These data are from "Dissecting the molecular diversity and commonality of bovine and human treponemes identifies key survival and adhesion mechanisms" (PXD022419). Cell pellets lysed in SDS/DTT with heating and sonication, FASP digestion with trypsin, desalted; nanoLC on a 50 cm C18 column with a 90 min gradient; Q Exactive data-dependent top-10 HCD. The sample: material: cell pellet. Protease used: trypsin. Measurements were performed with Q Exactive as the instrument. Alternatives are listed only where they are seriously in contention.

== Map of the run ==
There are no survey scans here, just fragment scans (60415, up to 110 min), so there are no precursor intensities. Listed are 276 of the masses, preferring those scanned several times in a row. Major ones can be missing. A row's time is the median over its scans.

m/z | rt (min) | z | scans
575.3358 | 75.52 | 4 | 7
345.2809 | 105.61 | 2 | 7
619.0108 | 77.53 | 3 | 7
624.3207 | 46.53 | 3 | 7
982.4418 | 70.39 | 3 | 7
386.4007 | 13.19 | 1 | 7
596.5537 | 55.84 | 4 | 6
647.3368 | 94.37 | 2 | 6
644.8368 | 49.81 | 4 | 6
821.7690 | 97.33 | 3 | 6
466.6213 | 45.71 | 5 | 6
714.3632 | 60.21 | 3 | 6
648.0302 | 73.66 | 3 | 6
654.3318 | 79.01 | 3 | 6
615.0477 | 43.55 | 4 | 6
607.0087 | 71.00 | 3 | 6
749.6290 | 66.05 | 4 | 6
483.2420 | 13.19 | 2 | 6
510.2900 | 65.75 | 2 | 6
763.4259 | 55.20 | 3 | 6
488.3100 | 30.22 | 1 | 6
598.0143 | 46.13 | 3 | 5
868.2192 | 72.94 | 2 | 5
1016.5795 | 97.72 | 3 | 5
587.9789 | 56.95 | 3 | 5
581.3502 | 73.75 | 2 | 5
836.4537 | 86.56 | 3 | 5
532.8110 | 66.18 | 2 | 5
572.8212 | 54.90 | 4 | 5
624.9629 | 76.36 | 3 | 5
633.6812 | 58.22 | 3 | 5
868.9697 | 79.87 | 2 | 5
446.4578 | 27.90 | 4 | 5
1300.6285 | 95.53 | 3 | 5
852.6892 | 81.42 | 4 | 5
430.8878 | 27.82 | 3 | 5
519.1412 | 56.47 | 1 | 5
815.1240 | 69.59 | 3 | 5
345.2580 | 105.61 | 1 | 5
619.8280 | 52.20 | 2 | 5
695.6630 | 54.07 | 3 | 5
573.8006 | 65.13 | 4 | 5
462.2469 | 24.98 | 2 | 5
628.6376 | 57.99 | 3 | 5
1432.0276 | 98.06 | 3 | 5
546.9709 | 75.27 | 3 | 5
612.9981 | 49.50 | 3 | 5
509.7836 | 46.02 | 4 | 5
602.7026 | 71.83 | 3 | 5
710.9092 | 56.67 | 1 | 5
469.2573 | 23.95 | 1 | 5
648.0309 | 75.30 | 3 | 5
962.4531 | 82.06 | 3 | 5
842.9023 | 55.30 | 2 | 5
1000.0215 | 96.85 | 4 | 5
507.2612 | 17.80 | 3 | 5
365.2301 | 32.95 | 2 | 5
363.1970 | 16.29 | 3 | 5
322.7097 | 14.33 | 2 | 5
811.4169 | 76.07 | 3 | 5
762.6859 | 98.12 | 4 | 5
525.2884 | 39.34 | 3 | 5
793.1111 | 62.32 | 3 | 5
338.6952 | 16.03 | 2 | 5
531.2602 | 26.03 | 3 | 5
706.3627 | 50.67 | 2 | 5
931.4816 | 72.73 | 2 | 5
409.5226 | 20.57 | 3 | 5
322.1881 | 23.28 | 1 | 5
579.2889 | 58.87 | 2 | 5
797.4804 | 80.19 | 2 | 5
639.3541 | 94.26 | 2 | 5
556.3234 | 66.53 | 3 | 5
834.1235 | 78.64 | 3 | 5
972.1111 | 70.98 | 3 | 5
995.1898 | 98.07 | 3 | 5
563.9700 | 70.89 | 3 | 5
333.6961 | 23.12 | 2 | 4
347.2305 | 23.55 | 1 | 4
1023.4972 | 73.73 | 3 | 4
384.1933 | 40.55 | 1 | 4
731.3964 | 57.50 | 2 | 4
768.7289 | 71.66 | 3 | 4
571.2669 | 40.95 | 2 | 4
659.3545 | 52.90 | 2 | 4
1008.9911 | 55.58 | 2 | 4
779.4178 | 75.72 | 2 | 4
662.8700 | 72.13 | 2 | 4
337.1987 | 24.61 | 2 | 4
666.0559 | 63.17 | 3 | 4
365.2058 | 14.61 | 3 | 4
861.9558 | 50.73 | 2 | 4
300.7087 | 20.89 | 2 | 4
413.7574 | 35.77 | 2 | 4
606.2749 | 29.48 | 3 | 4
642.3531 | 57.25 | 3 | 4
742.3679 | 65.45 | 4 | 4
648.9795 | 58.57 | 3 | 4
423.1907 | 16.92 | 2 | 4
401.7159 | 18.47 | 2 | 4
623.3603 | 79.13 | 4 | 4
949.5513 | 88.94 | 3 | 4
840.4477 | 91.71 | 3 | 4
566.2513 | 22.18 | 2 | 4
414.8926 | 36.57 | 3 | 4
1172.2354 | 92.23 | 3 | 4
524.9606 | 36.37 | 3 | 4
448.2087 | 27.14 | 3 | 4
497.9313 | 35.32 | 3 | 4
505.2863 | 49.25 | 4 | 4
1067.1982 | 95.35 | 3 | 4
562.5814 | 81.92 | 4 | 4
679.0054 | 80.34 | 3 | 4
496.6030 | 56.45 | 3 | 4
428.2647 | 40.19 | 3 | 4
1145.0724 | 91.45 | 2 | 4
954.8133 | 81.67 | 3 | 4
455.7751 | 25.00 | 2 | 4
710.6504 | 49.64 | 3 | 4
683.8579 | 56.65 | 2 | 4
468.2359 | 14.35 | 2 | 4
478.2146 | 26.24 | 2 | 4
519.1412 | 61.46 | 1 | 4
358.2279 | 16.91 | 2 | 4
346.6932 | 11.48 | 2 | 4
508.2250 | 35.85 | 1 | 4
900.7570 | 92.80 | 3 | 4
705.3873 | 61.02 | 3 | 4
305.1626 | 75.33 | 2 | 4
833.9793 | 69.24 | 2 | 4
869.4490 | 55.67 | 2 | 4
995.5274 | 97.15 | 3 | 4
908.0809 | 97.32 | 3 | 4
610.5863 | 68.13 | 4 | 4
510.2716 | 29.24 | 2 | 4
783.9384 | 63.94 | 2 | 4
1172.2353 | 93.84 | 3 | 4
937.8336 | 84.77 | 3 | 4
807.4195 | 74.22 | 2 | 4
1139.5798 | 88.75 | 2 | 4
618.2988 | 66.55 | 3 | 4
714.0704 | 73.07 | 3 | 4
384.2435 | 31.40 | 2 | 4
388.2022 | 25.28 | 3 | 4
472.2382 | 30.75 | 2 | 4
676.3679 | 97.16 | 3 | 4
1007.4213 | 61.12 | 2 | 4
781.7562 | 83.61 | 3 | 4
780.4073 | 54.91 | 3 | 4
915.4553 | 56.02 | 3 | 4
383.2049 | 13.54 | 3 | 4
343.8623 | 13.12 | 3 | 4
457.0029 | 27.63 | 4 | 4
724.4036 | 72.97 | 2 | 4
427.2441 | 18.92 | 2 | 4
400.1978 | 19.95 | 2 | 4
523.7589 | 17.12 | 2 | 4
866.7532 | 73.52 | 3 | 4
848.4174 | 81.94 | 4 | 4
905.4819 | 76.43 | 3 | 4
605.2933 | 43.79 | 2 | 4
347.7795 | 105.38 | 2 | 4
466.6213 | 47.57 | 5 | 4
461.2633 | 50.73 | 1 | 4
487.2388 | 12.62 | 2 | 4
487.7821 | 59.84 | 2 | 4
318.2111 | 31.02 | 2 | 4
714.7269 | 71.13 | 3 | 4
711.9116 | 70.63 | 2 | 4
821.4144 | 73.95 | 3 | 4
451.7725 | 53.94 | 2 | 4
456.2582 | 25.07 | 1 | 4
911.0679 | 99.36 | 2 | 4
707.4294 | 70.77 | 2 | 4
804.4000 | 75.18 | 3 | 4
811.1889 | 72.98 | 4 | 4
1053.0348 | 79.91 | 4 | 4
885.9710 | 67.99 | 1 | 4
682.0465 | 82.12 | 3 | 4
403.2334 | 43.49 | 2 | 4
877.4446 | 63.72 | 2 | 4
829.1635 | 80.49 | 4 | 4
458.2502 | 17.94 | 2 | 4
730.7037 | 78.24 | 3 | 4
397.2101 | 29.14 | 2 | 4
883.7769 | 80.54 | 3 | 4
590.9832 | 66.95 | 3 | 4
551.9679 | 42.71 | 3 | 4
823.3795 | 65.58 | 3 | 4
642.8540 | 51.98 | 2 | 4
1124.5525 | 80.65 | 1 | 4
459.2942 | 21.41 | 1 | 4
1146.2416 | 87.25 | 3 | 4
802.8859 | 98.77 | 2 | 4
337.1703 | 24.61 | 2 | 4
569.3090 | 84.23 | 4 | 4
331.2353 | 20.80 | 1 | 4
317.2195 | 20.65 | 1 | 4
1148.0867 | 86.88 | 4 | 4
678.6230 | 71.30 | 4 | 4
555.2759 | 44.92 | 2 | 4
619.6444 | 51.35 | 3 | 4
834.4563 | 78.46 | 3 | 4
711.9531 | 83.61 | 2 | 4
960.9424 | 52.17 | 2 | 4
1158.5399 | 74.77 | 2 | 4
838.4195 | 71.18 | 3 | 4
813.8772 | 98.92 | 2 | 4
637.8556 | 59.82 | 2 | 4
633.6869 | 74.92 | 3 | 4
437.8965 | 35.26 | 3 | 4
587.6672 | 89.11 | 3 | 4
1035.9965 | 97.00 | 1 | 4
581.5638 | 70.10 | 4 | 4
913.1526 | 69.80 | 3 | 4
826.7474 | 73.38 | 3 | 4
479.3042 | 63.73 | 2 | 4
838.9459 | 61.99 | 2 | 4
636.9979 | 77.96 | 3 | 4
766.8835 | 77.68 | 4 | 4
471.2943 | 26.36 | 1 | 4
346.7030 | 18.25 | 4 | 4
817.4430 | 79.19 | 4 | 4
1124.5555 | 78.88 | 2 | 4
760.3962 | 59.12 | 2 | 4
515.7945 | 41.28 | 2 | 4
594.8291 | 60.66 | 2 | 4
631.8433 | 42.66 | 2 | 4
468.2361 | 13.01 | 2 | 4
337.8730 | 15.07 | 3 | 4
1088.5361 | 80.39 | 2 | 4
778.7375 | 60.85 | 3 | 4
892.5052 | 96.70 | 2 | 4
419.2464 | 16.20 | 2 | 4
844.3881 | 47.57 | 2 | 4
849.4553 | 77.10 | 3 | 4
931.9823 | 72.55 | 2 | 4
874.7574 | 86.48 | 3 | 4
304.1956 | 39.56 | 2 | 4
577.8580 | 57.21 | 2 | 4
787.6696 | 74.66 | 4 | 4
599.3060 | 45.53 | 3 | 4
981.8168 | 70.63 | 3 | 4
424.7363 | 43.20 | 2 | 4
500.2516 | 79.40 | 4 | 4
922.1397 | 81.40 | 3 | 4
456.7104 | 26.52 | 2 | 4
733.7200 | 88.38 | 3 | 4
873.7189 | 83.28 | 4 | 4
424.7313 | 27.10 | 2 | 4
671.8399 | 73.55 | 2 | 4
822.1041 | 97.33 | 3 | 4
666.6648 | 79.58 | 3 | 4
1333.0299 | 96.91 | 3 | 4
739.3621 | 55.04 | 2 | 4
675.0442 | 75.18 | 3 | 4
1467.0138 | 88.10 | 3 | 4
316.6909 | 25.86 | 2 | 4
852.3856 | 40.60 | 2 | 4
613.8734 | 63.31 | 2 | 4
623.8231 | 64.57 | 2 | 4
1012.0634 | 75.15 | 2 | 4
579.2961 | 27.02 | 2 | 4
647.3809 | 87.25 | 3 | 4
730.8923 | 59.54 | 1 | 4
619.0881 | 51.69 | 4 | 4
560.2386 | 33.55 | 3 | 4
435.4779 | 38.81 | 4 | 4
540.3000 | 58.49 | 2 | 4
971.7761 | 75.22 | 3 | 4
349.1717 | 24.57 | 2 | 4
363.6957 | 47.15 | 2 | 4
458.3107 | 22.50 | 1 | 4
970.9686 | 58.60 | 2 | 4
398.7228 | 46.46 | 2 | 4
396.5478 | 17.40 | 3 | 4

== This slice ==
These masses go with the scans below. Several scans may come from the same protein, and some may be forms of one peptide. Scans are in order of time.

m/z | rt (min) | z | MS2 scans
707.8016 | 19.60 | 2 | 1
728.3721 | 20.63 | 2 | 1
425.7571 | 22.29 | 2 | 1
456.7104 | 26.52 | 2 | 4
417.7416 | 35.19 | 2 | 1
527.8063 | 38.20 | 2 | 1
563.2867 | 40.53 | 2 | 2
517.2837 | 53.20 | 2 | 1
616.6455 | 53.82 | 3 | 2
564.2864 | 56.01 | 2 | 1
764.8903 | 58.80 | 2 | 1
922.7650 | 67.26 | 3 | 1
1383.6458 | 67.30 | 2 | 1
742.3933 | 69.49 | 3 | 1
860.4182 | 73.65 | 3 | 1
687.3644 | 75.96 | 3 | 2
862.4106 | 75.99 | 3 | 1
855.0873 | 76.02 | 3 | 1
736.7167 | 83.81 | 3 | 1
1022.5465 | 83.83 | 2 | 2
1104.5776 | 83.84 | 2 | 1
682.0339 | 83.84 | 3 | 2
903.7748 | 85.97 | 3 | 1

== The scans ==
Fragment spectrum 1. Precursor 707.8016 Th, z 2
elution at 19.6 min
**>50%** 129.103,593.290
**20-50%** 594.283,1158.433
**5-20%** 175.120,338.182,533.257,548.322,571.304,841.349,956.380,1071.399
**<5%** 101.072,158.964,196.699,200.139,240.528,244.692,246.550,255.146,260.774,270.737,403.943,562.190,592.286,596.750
Possible identities:
  GAKSDDENMEYR (0.99)
Source protein: DNA-directed RNA polymerase subunit beta (rpoB, A0A0B7GX19, Treponema phagedenis)
Fragment matches: 1158.433 -> y9; 338.182 -> y2; 956.380 -> y7; 175.120 -> y1; 841.349 -> y6; 1071.399 -> y8; 101.072 -> a2

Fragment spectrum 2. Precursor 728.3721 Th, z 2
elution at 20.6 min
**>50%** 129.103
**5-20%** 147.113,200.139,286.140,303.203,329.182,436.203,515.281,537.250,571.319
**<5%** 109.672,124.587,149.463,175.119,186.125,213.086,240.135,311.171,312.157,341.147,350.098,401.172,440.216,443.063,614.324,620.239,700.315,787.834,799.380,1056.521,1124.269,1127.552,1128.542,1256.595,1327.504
Possible identities:
  AKEAGTVVYTSSDK (0.99)
Source protein: DNA-directed RNA polymerase subunit beta (rpoB, A0A0B7GX19, Treponema phagedenis)
Fragment matches: 129.103 -> y1-H2O; 200.139 -> b2; 329.182 -> b3; 147.113 -> y1; 436.203 -> y4; 537.250 -> y5; 799.380 -> y7; 700.315 -> y6; 311.171 -> b3-H2O; 1256.595 -> y12; 440.216 -> b5-NH3; 1127.552 -> y11; 1056.521 -> y10; 312.157 -> b3-NH3

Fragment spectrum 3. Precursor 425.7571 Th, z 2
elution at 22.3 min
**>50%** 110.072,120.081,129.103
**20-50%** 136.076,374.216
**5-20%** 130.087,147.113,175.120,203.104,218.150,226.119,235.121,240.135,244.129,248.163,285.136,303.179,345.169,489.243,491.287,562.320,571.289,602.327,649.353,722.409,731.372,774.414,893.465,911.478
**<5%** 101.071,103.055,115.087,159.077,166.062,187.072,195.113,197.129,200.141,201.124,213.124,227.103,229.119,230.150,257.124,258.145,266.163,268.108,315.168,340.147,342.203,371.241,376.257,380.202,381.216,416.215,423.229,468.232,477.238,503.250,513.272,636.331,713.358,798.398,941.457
Possible identities:
  KDLIYAK (0.90)
Source protein: DNA-directed RNA polymerase subunit beta (rpoB, A0A0B7GX19, Treponema phagedenis)
Fragment matches: 129.103 -> y1-H2O; 136.076 -> immonium Y; 147.113 -> y1; 226.119 -> b2-H2O; 130.087 -> y1-NH3; 244.129 -> b2; 218.150 -> y2; 722.409 -> y6; 381.216 -> y3; 200.141 -> y2-H2O; 201.124 -> y2-NH3; 227.103 -> b2-NH3
Likely co-fragmented peptide: FHKEETAKELDAQR, charge 4, m/z 426.22; its peaks: 175.120 -> y1; 285.136 -> b2; 303.179 -> y2; 374.216 -> y3; 489.243 -> y4; 602.327 -> y5; 731.372 -> y6

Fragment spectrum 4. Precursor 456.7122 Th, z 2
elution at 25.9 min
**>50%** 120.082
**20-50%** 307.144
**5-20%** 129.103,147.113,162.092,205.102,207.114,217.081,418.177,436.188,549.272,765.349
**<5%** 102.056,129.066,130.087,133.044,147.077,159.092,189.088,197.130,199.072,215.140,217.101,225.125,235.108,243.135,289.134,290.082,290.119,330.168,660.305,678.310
Possible identities:
  FSEIEC[+57.0215]K (0.99)
Source protein: DNA-directed RNA polymerase subunit beta (rpoB, A0A0B7GX19, Treponema phagedenis)
Fragment matches: 120.082 -> immonium F; 307.144 -> y2; 418.177 -> y3-H2O; 207.114 -> a2; 765.349 -> y6; 129.103 -> y1-H2O; 217.081 -> int SE; 436.188 -> y3; 549.272 -> y4; 147.113 -> y1; 102.056 -> immonium E; 289.134 -> y2-H2O; 215.140 -> int EI-CO; 133.044 -> immonium C(cam); 678.310 -> y5; 130.087 -> y1-NH3; 290.082 -> int EC[+57.0215]; 243.135 -> int EI; 189.088 -> int SE-CO; 330.168 -> int SEI; 290.119 -> y2-NH3; 235.108 -> b2; 199.072 -> int SE-H2O; 225.125 -> int EI-H2O; 660.305 -> y5-H2O

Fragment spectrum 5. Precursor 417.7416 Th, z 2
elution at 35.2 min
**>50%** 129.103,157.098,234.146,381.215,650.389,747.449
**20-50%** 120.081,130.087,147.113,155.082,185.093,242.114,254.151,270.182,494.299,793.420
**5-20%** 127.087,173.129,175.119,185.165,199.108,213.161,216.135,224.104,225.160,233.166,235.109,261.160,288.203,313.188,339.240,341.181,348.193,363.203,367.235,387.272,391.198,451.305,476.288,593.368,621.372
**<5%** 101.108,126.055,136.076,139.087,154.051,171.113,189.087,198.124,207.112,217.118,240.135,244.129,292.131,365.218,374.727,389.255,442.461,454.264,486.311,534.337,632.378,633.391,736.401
Possible identities:
  SPGVIFSK (0.99)
Source protein: DNA-directed RNA polymerase subunit beta (rpoB, A0A0B7GX19, Treponema phagedenis)
Fragment matches: 129.103 -> y1-H2O; 157.098 -> a2; 650.389 -> y6; 234.146 -> y2; 381.215 -> y3; 747.449 -> y7; 147.113 -> y1; 270.182 -> int GVI; 155.082 -> int PG; 120.081 -> immonium F; 494.299 -> y4; 254.151 -> int PGV; 130.087 -> y1-NH3; 185.093 -> b2; 242.114 -> b3; 216.135 -> y2-H2O; 593.368 -> y5; 367.235 -> int PGVI; 224.104 -> b3-H2O; 127.087 -> int PG-CO; 313.188 -> a4; 341.181 -> b4; 235.109 -> int FS; 363.203 -> y3-H2O; 233.166 -> int IF-CO; 261.160 -> int IF; 213.161 -> int VI; 185.165 -> int VI-CO; 348.193 -> int IFS; 476.288 -> y4-H2O; 217.118 -> y2-NH3; 207.112 -> int FS-CO; 632.378 -> y6-H2O; 101.108 -> immonium K; 454.264 -> b5; 365.218 -> y7-H2O++
Likely co-fragmented peptide: LSEKGDSFVLR, charge 3, m/z 417.56; its peaks: 175.119 -> y1; 288.203 -> y2; 387.272 -> y3; 621.372 -> y5; 736.401 -> y6; 793.420 -> y7

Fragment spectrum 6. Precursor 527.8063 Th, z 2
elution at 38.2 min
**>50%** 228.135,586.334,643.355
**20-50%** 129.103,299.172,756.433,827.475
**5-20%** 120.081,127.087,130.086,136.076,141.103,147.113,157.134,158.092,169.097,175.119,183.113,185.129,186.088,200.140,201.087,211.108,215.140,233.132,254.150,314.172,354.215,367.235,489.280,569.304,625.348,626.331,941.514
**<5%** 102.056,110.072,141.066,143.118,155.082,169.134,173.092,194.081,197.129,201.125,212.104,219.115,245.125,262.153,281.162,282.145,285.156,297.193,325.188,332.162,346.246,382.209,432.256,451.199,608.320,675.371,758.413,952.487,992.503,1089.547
Possible identities:
  LNALGPGGLSR (0.99)
Source protein: DNA-directed RNA polymerase subunit beta (rpoB, A0A0B7GX19, Treponema phagedenis)
Fragment matches: 643.355 -> y7; 228.135 -> b2; 586.334 -> y6; 299.172 -> b3; 756.433 -> y8; 827.475 -> y9; 183.113 -> int LS-H2O; 211.108 -> b2-NH3; 175.119 -> y1; 626.331 -> y7-NH3; 200.140 -> a2; 158.092 -> y1-NH3; 489.280 -> y5; 186.088 -> int NA; 941.514 -> y10; 127.087 -> int GP-CO; 569.304 -> y6-NH3; 625.348 -> y7-H2O; 282.145 -> b3-NH3; 281.162 -> b3-H2O; 155.082 -> int GP; 432.256 -> y4; 325.188 -> int LGPG; 212.104 -> int GPG; 245.125 -> y2-NH3; 201.125 -> int LS; 285.156 -> y6-NH3++; 262.153 -> y2
Likely co-fragmented peptide: LAEIPAYM[+15.9949]VDDAKK, charge 3, m/z 527.28; its peaks: 147.113 -> y1; 185.129 -> b2; 314.172 -> b3; 346.246 -> y3; 675.371 -> y6; 758.413 -> b7

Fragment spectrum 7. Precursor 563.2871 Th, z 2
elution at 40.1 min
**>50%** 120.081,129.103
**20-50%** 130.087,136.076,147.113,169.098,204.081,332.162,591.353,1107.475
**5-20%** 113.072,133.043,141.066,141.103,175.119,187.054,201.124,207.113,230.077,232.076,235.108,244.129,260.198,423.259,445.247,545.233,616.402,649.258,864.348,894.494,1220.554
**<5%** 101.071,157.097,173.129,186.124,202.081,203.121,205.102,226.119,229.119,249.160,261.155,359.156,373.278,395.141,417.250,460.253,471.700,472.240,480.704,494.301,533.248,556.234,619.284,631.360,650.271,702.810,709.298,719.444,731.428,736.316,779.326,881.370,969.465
Possible identities:
  C[+57.0215]AYDSGVLIK (0.99)
Source protein: DNA-directed RNA polymerase subunit beta (rpoB, A0A0B7GX19, Treponema phagedenis)
Fragment matches: 129.103 -> y1-H2O; 204.081 -> a2; 136.076 -> immonium Y; 147.113 -> y1; 130.087 -> y1-NH3; 232.076 -> b2; 894.494 -> y8; 133.043 -> a1; 260.198 -> y2; 244.129 -> int SGV; 616.402 -> y6; 731.428 -> y7; 373.278 -> y3; 359.156 -> int DSGV; 226.119 -> int SGV-H2O; 395.141 -> b3
Likely co-fragmented peptide: FDDRDSAGKDINSIKPAYLK, charge 4, m/z 564.05; its peaks: 423.259 -> y3; 494.301 -> y4; 591.353 -> y5; 649.258 -> b5; 719.444 -> y6; 864.348 -> b8; 1107.475 -> b10; 1220.554 -> b11

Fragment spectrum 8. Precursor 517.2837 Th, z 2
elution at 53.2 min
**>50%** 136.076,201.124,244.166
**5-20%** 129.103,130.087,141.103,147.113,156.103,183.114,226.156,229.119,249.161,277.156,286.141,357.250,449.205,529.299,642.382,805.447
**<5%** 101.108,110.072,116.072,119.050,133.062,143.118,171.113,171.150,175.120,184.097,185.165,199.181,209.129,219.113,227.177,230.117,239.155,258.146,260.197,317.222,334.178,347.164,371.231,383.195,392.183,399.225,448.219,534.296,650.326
Possible identities:
  DIYLGDIPK (0.99)
Source protein: DNA-directed RNA polymerase subunit beta (rpoB, A0A0B7GX19, Treponema phagedenis)
Fragment matches: 201.124 -> a2; 244.166 -> y2; 136.076 -> immonium Y; 249.161 -> int IY-CO; 529.299 -> y5; 286.141 -> int LGD; 449.205 -> int YLGD; 229.119 -> b2; 129.103 -> y1-H2O; 147.113 -> y1; 226.156 -> y2-H2O; 277.156 -> int IY; 805.447 -> y7; 642.382 -> y6; 357.250 -> y3; 130.087 -> y1-NH3; 143.118 -> int LG-CO; 392.183 -> b3; 171.113 -> int LG; 101.108 -> immonium K; 334.178 -> int YLG; 399.225 -> int LGDI; 383.195 -> int GDIP

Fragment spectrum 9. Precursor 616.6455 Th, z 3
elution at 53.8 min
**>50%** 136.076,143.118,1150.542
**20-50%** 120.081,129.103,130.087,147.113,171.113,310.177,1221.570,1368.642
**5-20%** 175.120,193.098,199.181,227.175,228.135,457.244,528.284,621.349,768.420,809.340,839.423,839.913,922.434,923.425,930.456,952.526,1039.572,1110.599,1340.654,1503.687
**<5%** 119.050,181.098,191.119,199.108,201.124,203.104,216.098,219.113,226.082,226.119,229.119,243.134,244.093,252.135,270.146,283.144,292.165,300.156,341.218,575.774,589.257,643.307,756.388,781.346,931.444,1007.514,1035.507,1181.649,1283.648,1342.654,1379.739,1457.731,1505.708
Possible identities:
  AVGYSSREEIIDAFYK (0.99)
Source protein: DNA-directed RNA polymerase subunit beta (rpoB, A0A0B7GX19, Treponema phagedenis)
Fragment matches: 143.118 -> a2; 136.076 -> immonium Y; 120.081 -> immonium F; 129.103 -> y1-H2O; 310.177 -> y2; 147.113 -> y1; 171.113 -> b2; 130.087 -> y1-NH3; 199.181 -> int II-CO; 528.284 -> y4; 228.135 -> b3; 457.244 -> y3; 227.175 -> int II; 229.119 -> int ID; 643.307 -> y5; 756.388 -> y6; 1283.648 -> y10; 1457.731 -> y12; 300.156 -> int IDA; 201.124 -> int ID-CO; 219.113 -> int AF; 292.165 -> y2-H2O; 191.119 -> int AF-CO; 243.134 -> int EI

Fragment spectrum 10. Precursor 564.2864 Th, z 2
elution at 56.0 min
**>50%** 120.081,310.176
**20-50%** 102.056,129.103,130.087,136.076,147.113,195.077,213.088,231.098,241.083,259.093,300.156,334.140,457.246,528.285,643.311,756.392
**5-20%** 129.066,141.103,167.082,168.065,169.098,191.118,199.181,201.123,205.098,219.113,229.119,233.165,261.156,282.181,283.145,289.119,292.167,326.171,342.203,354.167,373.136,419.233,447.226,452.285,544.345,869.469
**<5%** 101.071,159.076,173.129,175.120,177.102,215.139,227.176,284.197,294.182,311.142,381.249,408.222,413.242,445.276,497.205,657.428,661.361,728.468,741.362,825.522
Relative to scan 9, the neutral mass is about 720.36 Da lighter. The peaks in common include scan 9's y1, y2, y3, y4, y5 and y6.
Possible identities:
  EEIIDAFYK (0.99)
Source protein: DNA-directed RNA polymerase subunit beta (rpoB, A0A0B7GX19, Treponema phagedenis)
Fragment matches: 120.081 -> immonium F; 310.176 -> y2; 231.098 -> a2; 643.311 -> y5; 147.113 -> y1; 129.103 -> y1-H2O; 756.392 -> y6; 300.156 -> int IDA; 136.076 -> immonium Y; 334.140 -> int DAF; 259.093 -> b2; 241.083 -> b2-H2O; 528.285 -> y4; 102.056 -> a1; 457.246 -> y3; 130.087 -> y1-NH3; 229.119 -> int ID; 199.181 -> int II-CO; 283.145 -> int FY-CO; 342.203 -> int IID; 292.167 -> y2-H2O; 447.226 -> int IDAF; 201.123 -> int ID-CO; 191.118 -> int AF-CO; 219.113 -> int AF; 869.469 -> y7; 354.167 -> b3-H2O; 227.176 -> int II; 413.242 -> int IIDA; 311.142 -> int FY; 497.205 -> int DAFY
Likely co-fragmented peptide: FGVPAIVAINK, charge 2, m/z 564.84; its peaks: 205.098 -> b2; 261.156 -> y2; 445.276 -> y4; 544.345 -> y5; 657.428 -> y6; 728.468 -> y7; 825.522 -> y8

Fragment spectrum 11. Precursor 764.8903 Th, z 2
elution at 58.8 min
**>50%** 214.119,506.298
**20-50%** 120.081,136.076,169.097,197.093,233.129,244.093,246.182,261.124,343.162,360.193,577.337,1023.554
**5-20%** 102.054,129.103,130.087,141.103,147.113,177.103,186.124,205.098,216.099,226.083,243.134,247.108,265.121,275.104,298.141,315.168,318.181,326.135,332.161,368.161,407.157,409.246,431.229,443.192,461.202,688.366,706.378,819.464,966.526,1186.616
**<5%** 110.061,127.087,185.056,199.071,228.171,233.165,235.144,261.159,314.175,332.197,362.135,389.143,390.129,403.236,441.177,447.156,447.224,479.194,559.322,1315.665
Possible identities:
  VNEYGFLEAPYVK (0.99)
Source protein: DNA-directed RNA polymerase subunit beta (rpoB, A0A0B7GX19, Treponema phagedenis)
Fragment matches: 506.298 -> y4; 214.119 -> b2; 261.124 -> int PY; 136.076 -> immonium Y; 577.337 -> y5; 120.081 -> immonium F; 1023.554 -> y9; 246.182 -> y2; 244.093 -> int NE; 343.162 -> b3; 360.193 -> int PYV; 197.093 -> b2-NH3; 233.129 -> int PY-CO; 169.097 -> int AP; 819.464 -> y7; 706.378 -> y6; 326.135 -> b3-NH3; 147.113 -> y1; 1186.616 -> y10; 226.083 -> int NE-H2O; 216.099 -> int NE-CO; 129.103 -> y1-H2O; 186.124 -> a2; 332.161 -> int APY; 461.202 -> int EAPY; 409.246 -> y3; 298.141 -> int EAP; 102.054 -> immonium E; 431.229 -> int APYV; 243.134 -> int LE; 966.526 -> y8; 130.087 -> y1-NH3; 368.161 -> int YGF; 407.157 -> int NEY; 688.366 -> y6-H2O; 318.181 -> int GFL; 141.103 -> int AP-CO; 205.098 -> int GF; 177.103 -> int GF-CO; 315.168 -> a3; 228.171 -> y2-H2O; 447.224 -> int GFLE; 261.159 -> int FL; 233.165 -> int FL-CO; 1315.665 -> y11

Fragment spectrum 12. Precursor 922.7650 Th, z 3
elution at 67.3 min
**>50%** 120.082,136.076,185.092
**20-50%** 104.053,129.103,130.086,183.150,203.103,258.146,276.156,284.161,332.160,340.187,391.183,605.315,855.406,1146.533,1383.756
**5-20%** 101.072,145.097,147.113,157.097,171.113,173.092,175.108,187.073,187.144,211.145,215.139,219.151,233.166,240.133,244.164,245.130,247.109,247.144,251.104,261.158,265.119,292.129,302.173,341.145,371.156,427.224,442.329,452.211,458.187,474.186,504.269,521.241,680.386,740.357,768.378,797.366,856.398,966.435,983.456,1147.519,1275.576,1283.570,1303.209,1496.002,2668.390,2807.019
Possible identities:
  TTFPIESPTGDMTLEYQSYTLDEK (0.90)
Source protein: DNA-directed RNA polymerase subunit beta (rpoB, A0A0B7GX19, Treponema phagedenis)
Fragment matches: 120.082 -> immonium F; 136.076 -> immonium Y; 185.092 -> b2-H2O; 183.150 -> int PI-CO; 129.103 -> y1-H2O; 258.146 -> y2-H2O; 391.183 -> y3; 855.406 -> y7; 130.086 -> y1-NH3; 276.156 -> y2; 605.315 -> y5; 203.103 -> b2; 332.160 -> b3-H2O; 1146.533 -> b11; 104.053 -> immonium M; 340.187 -> int PIE; 147.113 -> y1; 211.145 -> int PI; 371.156 -> int PTGD; 215.139 -> int TL; 966.435 -> y8-NH3; 175.108 -> a2; 292.129 -> int YQ; 101.072 -> immonium Q; 768.378 -> y6; 187.144 -> int TL-CO; 265.119 -> int YT; 504.269 -> y4; 1275.576 -> y10; 247.109 -> int YT-H2O; 251.104 -> int SY; 245.130 -> int FP

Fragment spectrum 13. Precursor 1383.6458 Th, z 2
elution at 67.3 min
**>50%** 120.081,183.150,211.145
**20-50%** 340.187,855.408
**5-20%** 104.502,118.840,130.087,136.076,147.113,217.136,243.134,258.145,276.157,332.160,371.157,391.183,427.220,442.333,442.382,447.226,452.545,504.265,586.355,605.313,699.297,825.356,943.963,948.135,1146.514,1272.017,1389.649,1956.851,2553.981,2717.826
Same neutral mass as scan 12, in a different charge state and at about the same time. Shared peaks include that scan's b11, y1, y2, y3, y4, y5 and y7.
Possible identities:
  TTFPIESPTGDMTLEYQSYTLDEK (0.90)
Source protein: DNA-directed RNA polymerase subunit beta (rpoB, A0A0B7GX19, Treponema phagedenis)
Fragment matches: 120.081 -> immonium F; 340.187 -> int PIE; 855.408 -> y7; 371.157 -> int PTGD; 605.313 -> y5; 1146.514 -> b11; 276.157 -> y2; 391.183 -> y3; 130.087 -> y1-NH3; 258.145 -> y2-H2O; 504.265 -> y4; 136.076 -> immonium Y; 332.160 -> b3-H2O; 427.220 -> int PIES; 147.113 -> y1; 447.226 -> b4

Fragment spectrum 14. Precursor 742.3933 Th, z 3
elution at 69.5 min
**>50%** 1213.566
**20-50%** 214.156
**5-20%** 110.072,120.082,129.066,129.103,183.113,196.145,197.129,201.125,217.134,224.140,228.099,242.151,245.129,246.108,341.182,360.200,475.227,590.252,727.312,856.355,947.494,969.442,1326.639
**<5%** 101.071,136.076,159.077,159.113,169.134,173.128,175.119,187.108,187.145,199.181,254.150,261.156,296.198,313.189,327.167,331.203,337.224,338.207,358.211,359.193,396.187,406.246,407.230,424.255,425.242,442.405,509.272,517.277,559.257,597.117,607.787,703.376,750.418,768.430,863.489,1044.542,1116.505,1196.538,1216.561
Possible identities:
  QIISVSASLIPFLEHDDANR (0.99)
Source protein: DNA-directed RNA polymerase subunit beta (rpoB, A0A0B7GX19, Treponema phagedenis)
Fragment matches: 1213.566 -> y10; 214.156 -> a2; 120.082 -> immonium F; 360.200 -> y3; 727.312 -> y6; 242.151 -> b2; 217.134 -> int PF-CO; 475.227 -> y4; 245.129 -> int PF; 110.072 -> immonium H; 224.140 -> b2-H2O; 856.355 -> y7; 228.099 -> int SAS-H2O; 201.125 -> int IS; 1326.639 -> y11; 969.442 -> y8; 246.108 -> int SAS; 590.252 -> y5; 183.113 -> int IS-H2O; 159.113 -> int SV-CO; 1116.505 -> y9; 175.119 -> y1; 173.128 -> int IS-CO; 337.224 -> b3-H2O; 359.193 -> int SASL; 187.108 -> int SV; 159.077 -> int SA; 425.242 -> b4-NH3; 101.071 -> a1; 338.207 -> b3-NH3; 768.430 -> b8-H2O; 1196.538 -> y10-NH3; 358.211 -> int IPF; 424.255 -> b4-H2O
Likely co-fragmented peptide: ENFILHYNFPPFSVGEVGR, charge 3, m/z 741.37; its peaks: 517.277 -> y5; 703.376 -> y7; 947.494 -> y9; 1044.542 -> y10

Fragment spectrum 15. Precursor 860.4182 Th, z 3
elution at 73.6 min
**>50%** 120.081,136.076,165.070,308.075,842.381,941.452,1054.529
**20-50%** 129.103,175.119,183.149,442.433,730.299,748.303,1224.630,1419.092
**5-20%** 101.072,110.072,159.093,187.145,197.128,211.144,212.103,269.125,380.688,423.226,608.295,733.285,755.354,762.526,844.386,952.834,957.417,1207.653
Possible identities:
  M[+15.9949]C[+57.0215]PIETPEGPNIGLIVSMANYTR (0.90)
Source protein: DNA-directed RNA polymerase subunit beta (rpoB, A0A0B7GX19, Treponema phagedenis)
Fragment matches: 842.381 -> y7; 136.076 -> immonium Y; 1054.529 -> y9; 941.452 -> y8; 308.075 -> b2; 1224.630 -> y11; 748.303 -> b6; 175.119 -> y1; 183.149 -> int PI-CO; 730.299 -> b6-H2O; 755.354 -> y6; 212.103 -> int PN; 269.125 -> int GPN; 211.144 -> int PI

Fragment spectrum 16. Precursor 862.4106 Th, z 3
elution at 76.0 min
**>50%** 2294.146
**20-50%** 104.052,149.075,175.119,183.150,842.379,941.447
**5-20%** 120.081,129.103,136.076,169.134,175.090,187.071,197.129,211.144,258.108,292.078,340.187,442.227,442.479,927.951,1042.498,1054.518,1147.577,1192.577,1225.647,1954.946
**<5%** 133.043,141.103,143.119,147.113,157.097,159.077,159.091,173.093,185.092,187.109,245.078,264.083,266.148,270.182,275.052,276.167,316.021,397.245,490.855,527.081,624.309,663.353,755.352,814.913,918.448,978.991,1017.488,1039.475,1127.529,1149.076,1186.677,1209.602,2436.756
Possible identities:
  MC[+57.0215]PIETPEGPNIGLIVSMANYTR with a sodium ion in place of a proton (+21.982 Da) (unlocalised) (0.40)
Source protein: DNA-directed RNA polymerase subunit beta (rpoB, A0A0B7GX19, Treponema phagedenis), if the peptide is right
Fragment matches: 2294.146 -> y21; 104.052 -> immonium M; 183.150 -> int PI-CO; 941.447 -> y8; 175.119 -> y1; 842.379 -> y7; 292.078 -> b2; 1954.946 -> y18; 136.076 -> immonium Y; 1042.498 -> y19++; 211.144 -> int PI; 1147.577 -> y21++; 340.187 -> int PIE; 624.309 -> y5; 755.352 -> y6; 276.167 -> y2; 264.083 -> a2; 187.109 -> int VS; 133.043 -> immonium C(cam); 918.448 -> y17-H2O++

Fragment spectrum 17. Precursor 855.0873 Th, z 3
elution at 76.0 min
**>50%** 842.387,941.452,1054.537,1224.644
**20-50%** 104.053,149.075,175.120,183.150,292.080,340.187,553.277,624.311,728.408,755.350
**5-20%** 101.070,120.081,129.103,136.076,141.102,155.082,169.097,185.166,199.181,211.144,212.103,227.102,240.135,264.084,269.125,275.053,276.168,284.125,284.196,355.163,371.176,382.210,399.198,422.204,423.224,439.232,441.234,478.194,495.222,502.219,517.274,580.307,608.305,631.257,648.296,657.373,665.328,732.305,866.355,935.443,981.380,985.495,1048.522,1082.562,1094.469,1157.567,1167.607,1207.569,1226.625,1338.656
Against scan 15, this peptide measures about 15.99 Da lighter. Shared peaks include that scan's y1, y6, y7, y8, y9 and y11. Shifted by that mass: scan 15's b2 to 292.080, b6 to 732.305.
Possible identities:
  MC[+57.0215]PIETPEGPNIGLIVSMANYTR (0.99)
Source protein: DNA-directed RNA polymerase subunit beta (rpoB, A0A0B7GX19, Treponema phagedenis)
Fragment matches: 842.387 -> y7; 941.452 -> y8; 1224.644 -> y11; 1054.537 -> y9; 624.311 -> y5; 292.080 -> b2; 104.053 -> immonium M; 183.150 -> int PI-CO; 755.350 -> y6; 175.120 -> y1; 340.187 -> int PIE; 553.277 -> y4; 211.144 -> int PI; 495.222 -> int PEGPN; 441.234 -> int PIET; 608.305 -> int PEGPNI; 212.103 -> int PN; 1094.469 -> b10-H2O; 732.305 -> b6; 284.125 -> int PEG; 264.084 -> a2; 502.219 -> b4; 155.082 -> int GP; 439.232 -> y3; 382.210 -> int GPNI; 136.076 -> immonium Y; 276.168 -> y2; 269.125 -> int GPN; 371.176 -> int C[+57.0215]PI; 631.257 -> b5; 422.204 -> y3-NH3; 227.102 -> int PE; 284.196 -> int IGL

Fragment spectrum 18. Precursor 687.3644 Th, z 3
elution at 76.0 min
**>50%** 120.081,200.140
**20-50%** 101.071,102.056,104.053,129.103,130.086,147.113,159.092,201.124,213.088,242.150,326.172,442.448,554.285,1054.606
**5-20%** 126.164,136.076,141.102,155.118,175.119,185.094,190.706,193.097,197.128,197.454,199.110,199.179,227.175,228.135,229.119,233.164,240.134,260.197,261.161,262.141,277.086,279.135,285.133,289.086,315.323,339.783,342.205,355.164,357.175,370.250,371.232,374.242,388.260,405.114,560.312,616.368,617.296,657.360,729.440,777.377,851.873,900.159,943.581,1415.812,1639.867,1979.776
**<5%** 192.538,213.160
Possible identities:
  NIQNFM[+15.9949]ELPDLIDIQLK (0.99)
Source protein: DNA-directed RNA polymerase subunit beta (rpoB, A0A0B7GX19, Treponema phagedenis)
Fragment matches: 120.081 -> immonium F; 200.140 -> a2; 129.103 -> y1-H2O; 1054.606 -> y9; 101.071 -> immonium Q; 102.056 -> immonium E; 104.053 -> immonium M; 326.172 -> int LPD; 147.113 -> y1; 554.285 -> int PDLID; 130.086 -> y1-NH3; 616.368 -> y5; 228.135 -> b2; 357.175 -> int DIQ; 617.296 -> b5; 260.197 -> y2; 342.205 -> int DLI; 388.260 -> y3; 371.232 -> y3-NH3; 729.440 -> y6

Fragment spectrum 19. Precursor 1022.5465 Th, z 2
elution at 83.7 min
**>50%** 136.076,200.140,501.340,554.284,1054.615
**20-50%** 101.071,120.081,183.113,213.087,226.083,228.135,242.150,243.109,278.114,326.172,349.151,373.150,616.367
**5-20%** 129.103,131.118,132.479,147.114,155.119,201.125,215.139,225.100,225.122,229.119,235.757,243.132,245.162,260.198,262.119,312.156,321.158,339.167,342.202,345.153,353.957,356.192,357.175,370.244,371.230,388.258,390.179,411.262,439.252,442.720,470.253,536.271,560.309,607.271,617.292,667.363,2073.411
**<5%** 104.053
Against scan 18, this peptide measures about 15.99 Da lighter. Shared peaks include scan 18's b2, y1, y2, y3, y5 and y9.
Possible identities:
  NIQNFMELPDLIDIQLK (0.99)
Source protein: DNA-directed RNA polymerase subunit beta (rpoB, A0A0B7GX19, Treponema phagedenis)
Fragment matches: 200.140 -> a2; 1054.615 -> y9; 554.284 -> int PDLID; 501.340 -> y4; 101.071 -> immonium Q; 326.172 -> int LPD; 616.367 -> y5; 120.081 -> immonium F; 228.135 -> b2; 356.192 -> b3; 129.103 -> y1-H2O; 667.363 -> int PDLIDI; 390.179 -> int QNF; 388.258 -> y3; 147.114 -> y1; 439.252 -> int LPDL; 371.230 -> y3-NH3; 260.198 -> y2; 370.244 -> y3-H2O; 342.202 -> int DLI; 357.175 -> int DIQ; 339.167 -> b3-NH3; 104.053 -> immonium M

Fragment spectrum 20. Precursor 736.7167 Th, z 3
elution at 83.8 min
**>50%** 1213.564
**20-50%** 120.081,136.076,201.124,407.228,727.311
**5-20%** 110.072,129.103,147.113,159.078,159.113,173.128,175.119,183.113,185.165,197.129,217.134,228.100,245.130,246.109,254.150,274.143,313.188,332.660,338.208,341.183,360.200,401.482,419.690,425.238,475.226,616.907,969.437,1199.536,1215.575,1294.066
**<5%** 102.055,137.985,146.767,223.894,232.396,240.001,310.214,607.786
Against scan 14, the neutral mass is about 17.03 Da lighter. The peaks in common include that scan's y1, y3, y4, y6, y8 and y10.
Possible identities:
  [-17.0265]-QIISVSASLIPFLEHDDANR (0.90)
Source protein: DNA-directed RNA polymerase subunit beta (rpoB, A0A0B7GX19, Treponema phagedenis)
Fragment matches: 1213.564 -> y10; 120.081 -> immonium F; 407.228 -> b4-H2O; 201.124 -> int IS; 727.311 -> y6; 183.113 -> int IS-H2O; 217.134 -> int PF-CO; 246.109 -> int SAS; 197.129 -> a2; 360.200 -> y3; 245.130 -> int PF; 175.119 -> y1; 228.100 -> int SAS-H2O; 173.128 -> int IS-CO; 969.437 -> y8; 425.238 -> b4; 338.208 -> b3; 475.226 -> y4; 110.072 -> immonium H; 159.078 -> int SA; 102.055 -> immonium E; 310.214 -> a3

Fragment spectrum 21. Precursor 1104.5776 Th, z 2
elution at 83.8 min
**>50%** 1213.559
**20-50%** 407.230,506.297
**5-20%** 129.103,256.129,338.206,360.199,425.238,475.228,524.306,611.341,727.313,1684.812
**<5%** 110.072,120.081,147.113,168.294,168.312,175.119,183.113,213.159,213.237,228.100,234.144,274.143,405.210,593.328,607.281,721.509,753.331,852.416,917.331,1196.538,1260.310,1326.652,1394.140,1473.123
The same neutral mass as scan 20, in a different charge state and at about the same time. Shared peaks include that scan's b3, b4, y1, y3, y4, y6 and y10.
Possible identities:
  [-17.0265]-QIISVSASLIPFLEHDDANR (0.99)
Source protein: DNA-directed RNA polymerase subunit beta (rpoB, A0A0B7GX19, Treponema phagedenis)
Fragment matches: 1213.559 -> y10; 407.230 -> b4-H2O; 506.297 -> b5-H2O; 360.199 -> y3; 475.228 -> y4; 338.206 -> b3; 425.238 -> b4; 524.306 -> b5; 611.341 -> b6; 727.313 -> y6; 1684.812 -> y15; 1326.652 -> y11; 607.281 -> y10++; 593.328 -> b6-H2O; 1196.538 -> y10-NH3; 175.119 -> y1; 120.081 -> immonium F; 110.072 -> immonium H

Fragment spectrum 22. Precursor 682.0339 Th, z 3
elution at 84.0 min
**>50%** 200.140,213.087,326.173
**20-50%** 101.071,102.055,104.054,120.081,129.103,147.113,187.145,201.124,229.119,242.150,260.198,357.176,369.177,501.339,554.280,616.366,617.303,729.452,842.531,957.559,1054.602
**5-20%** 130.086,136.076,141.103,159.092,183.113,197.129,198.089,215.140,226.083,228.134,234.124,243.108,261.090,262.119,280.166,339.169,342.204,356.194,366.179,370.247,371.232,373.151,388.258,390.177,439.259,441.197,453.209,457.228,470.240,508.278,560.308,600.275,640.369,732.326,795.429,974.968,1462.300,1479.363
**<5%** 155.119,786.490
Same neutral mass as scan 19, in a different charge state and at about the same time. Shared peaks include scan 19's b2, b3, y1, y2, y3, y4, y5 and y9.
Possible identities:
  NIQNFMELPDLIDIQLK (0.99)
Source protein: DNA-directed RNA polymerase subunit beta (rpoB, A0A0B7GX19, Treponema phagedenis)
Fragment matches: 213.087 -> int PD; 200.140 -> a2; 326.173 -> int LPD; 616.366 -> y5; 120.081 -> immonium F; 729.452 -> y6; 554.280 -> int PDLID; 1054.602 -> y9; 501.339 -> y4; 229.119 -> int DL; 147.113 -> y1; 842.531 -> y7; 617.303 -> b5; 357.176 -> int DIQ; 101.071 -> immonium Q; 242.150 -> int IQ; 104.054 -> immonium M; 129.103 -> y1-H2O; 957.559 -> y8; 102.055 -> immonium E; 260.198 -> y2; 201.124 -> int DL-CO; 356.194 -> b3; 371.232 -> y3-NH3; 390.177 -> int QNF; 228.134 -> b2; 370.247 -> y3-H2O; 342.204 -> int DLI; 130.086 -> y1-NH3; 234.124 -> int NF-CO; 261.090 -> int ME; 243.108 -> int QN; 470.240 -> b4; 388.258 -> y3; 262.119 -> int NF; 600.275 -> b5-NH3; 453.209 -> b4-NH3; 339.169 -> b3-NH3; 640.369 -> y11-NH3++; 457.228 -> int DLID

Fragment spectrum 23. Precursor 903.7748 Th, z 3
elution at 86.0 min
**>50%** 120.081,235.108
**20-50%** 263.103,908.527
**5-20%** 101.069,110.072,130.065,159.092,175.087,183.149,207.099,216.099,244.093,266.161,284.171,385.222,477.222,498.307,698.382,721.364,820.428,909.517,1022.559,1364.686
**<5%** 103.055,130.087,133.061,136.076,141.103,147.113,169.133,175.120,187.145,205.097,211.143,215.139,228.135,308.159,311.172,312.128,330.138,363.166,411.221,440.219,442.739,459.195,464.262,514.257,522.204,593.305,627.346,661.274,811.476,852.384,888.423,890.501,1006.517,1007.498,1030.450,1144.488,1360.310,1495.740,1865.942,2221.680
Possible identities:
  DFFGGSQLSQFMDQVNPLAELTHK (0.99)
Source protein: DNA-directed RNA polymerase subunit beta (rpoB, A0A0B7GX19, Treponema phagedenis)
Fragment matches: 120.081 -> immonium F; 235.108 -> a2; 263.103 -> b2; 908.527 -> y8; 216.099 -> int SQ; 1022.559 -> y9; 266.161 -> y2-H2O; 110.072 -> immonium H; 183.149 -> int PL-CO; 101.069 -> immonium Q; 284.171 -> y2; 498.307 -> y4; 244.093 -> int DQ; 385.222 -> y3; 698.382 -> y6; 363.166 -> int SQF; 627.346 -> y5; 205.097 -> int FG; 211.143 -> int PL; 890.501 -> y8-H2O; 147.113 -> y1; 1495.740 -> y13; 228.135 -> int QV; 411.221 -> int PLAE; 311.172 -> int VNP; 130.087 -> y1-NH3; 522.204 -> int QFMD; 852.384 -> b8; 811.476 -> y7; 330.138 -> int GGSQ
Likely co-fragmented peptide: ITDSPIGMIFPHVPLNDC[+57.0215]FPASEAWVQEFAAR, charge 4, m/z 904.70; its peaks: 175.120 -> y1; 215.139 -> b2; 464.262 -> y4; 593.305 -> y5; 721.364 -> y6; 820.428 -> y7

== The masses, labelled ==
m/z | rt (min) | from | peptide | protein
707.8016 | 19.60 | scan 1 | GAKSDDENMEYR | rpoB
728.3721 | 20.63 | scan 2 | AKEAGTVVYTSSDK | rpoB
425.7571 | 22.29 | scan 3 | KDLIYAK | rpoB
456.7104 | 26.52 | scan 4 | FSEIEC[+57.0215]K | rpoB
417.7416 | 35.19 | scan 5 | SPGVIFSK | rpoB
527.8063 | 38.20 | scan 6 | LNALGPGGLSR | rpoB
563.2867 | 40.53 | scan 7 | C[+57.0215]AYDSGVLIK | rpoB
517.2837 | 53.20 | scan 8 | DIYLGDIPK | rpoB
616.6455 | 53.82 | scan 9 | AVGYSSREEIIDAFYK | rpoB
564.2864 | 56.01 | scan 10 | EEIIDAFYK | rpoB
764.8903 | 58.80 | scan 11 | VNEYGFLEAPYVK | rpoB
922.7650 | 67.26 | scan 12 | TTFPIESPTGDMTLEYQSYTLDEK | rpoB
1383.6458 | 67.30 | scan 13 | TTFPIESPTGDMTLEYQSYTLDEK | rpoB
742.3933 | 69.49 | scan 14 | QIISVSASLIPFLEHDDANR | rpoB
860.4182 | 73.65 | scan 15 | M[+15.9949]C[+57.0215]PIETPEGPNIGLIVSMANYTR | rpoB
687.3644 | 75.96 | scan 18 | NIQNFM[+15.9949]ELPDLIDIQLK | rpoB
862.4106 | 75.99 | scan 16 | MC[+57.0215]PIETPEGPNIGLIVSMANYTR + a sodium ion in place of a proton (+21.982 Da) (site open) (only a guess) | rpoB, if the peptide is right
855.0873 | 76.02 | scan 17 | MC[+57.0215]PIETPEGPNIGLIVSMANYTR | rpoB
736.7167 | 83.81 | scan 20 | [-17.0265]-QIISVSASLIPFLEHDDANR | rpoB
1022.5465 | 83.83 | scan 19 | NIQNFMELPDLIDIQLK | rpoB
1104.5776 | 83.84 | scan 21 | [-17.0265]-QIISVSASLIPFLEHDDANR | rpoB
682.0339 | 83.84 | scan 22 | NIQNFMELPDLIDIQLK | rpoB
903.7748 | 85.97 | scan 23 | DFFGGSQLSQFMDQVNPLAELTHK | rpoB

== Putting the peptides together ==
- Scans 1, 2, 3, 4, 5, 6, 7, 8, 9, 10, 11, 12, 13, 14, 15, 17, 18, 19, 20, 21, 22 and 23: 16 peptides of DNA-directed RNA polymerase subunit beta (rpoB, A0A0B7GX19, Treponema phagedenis). These scans cover residues 16-32, 68-91, 95-101, 129-137, 160-167, 192-198, 213-228, 471-494, 497-507, 525-560, 626-645, 675-698 and 705-716 of its 1174 residues. Scan 16 may belong here too.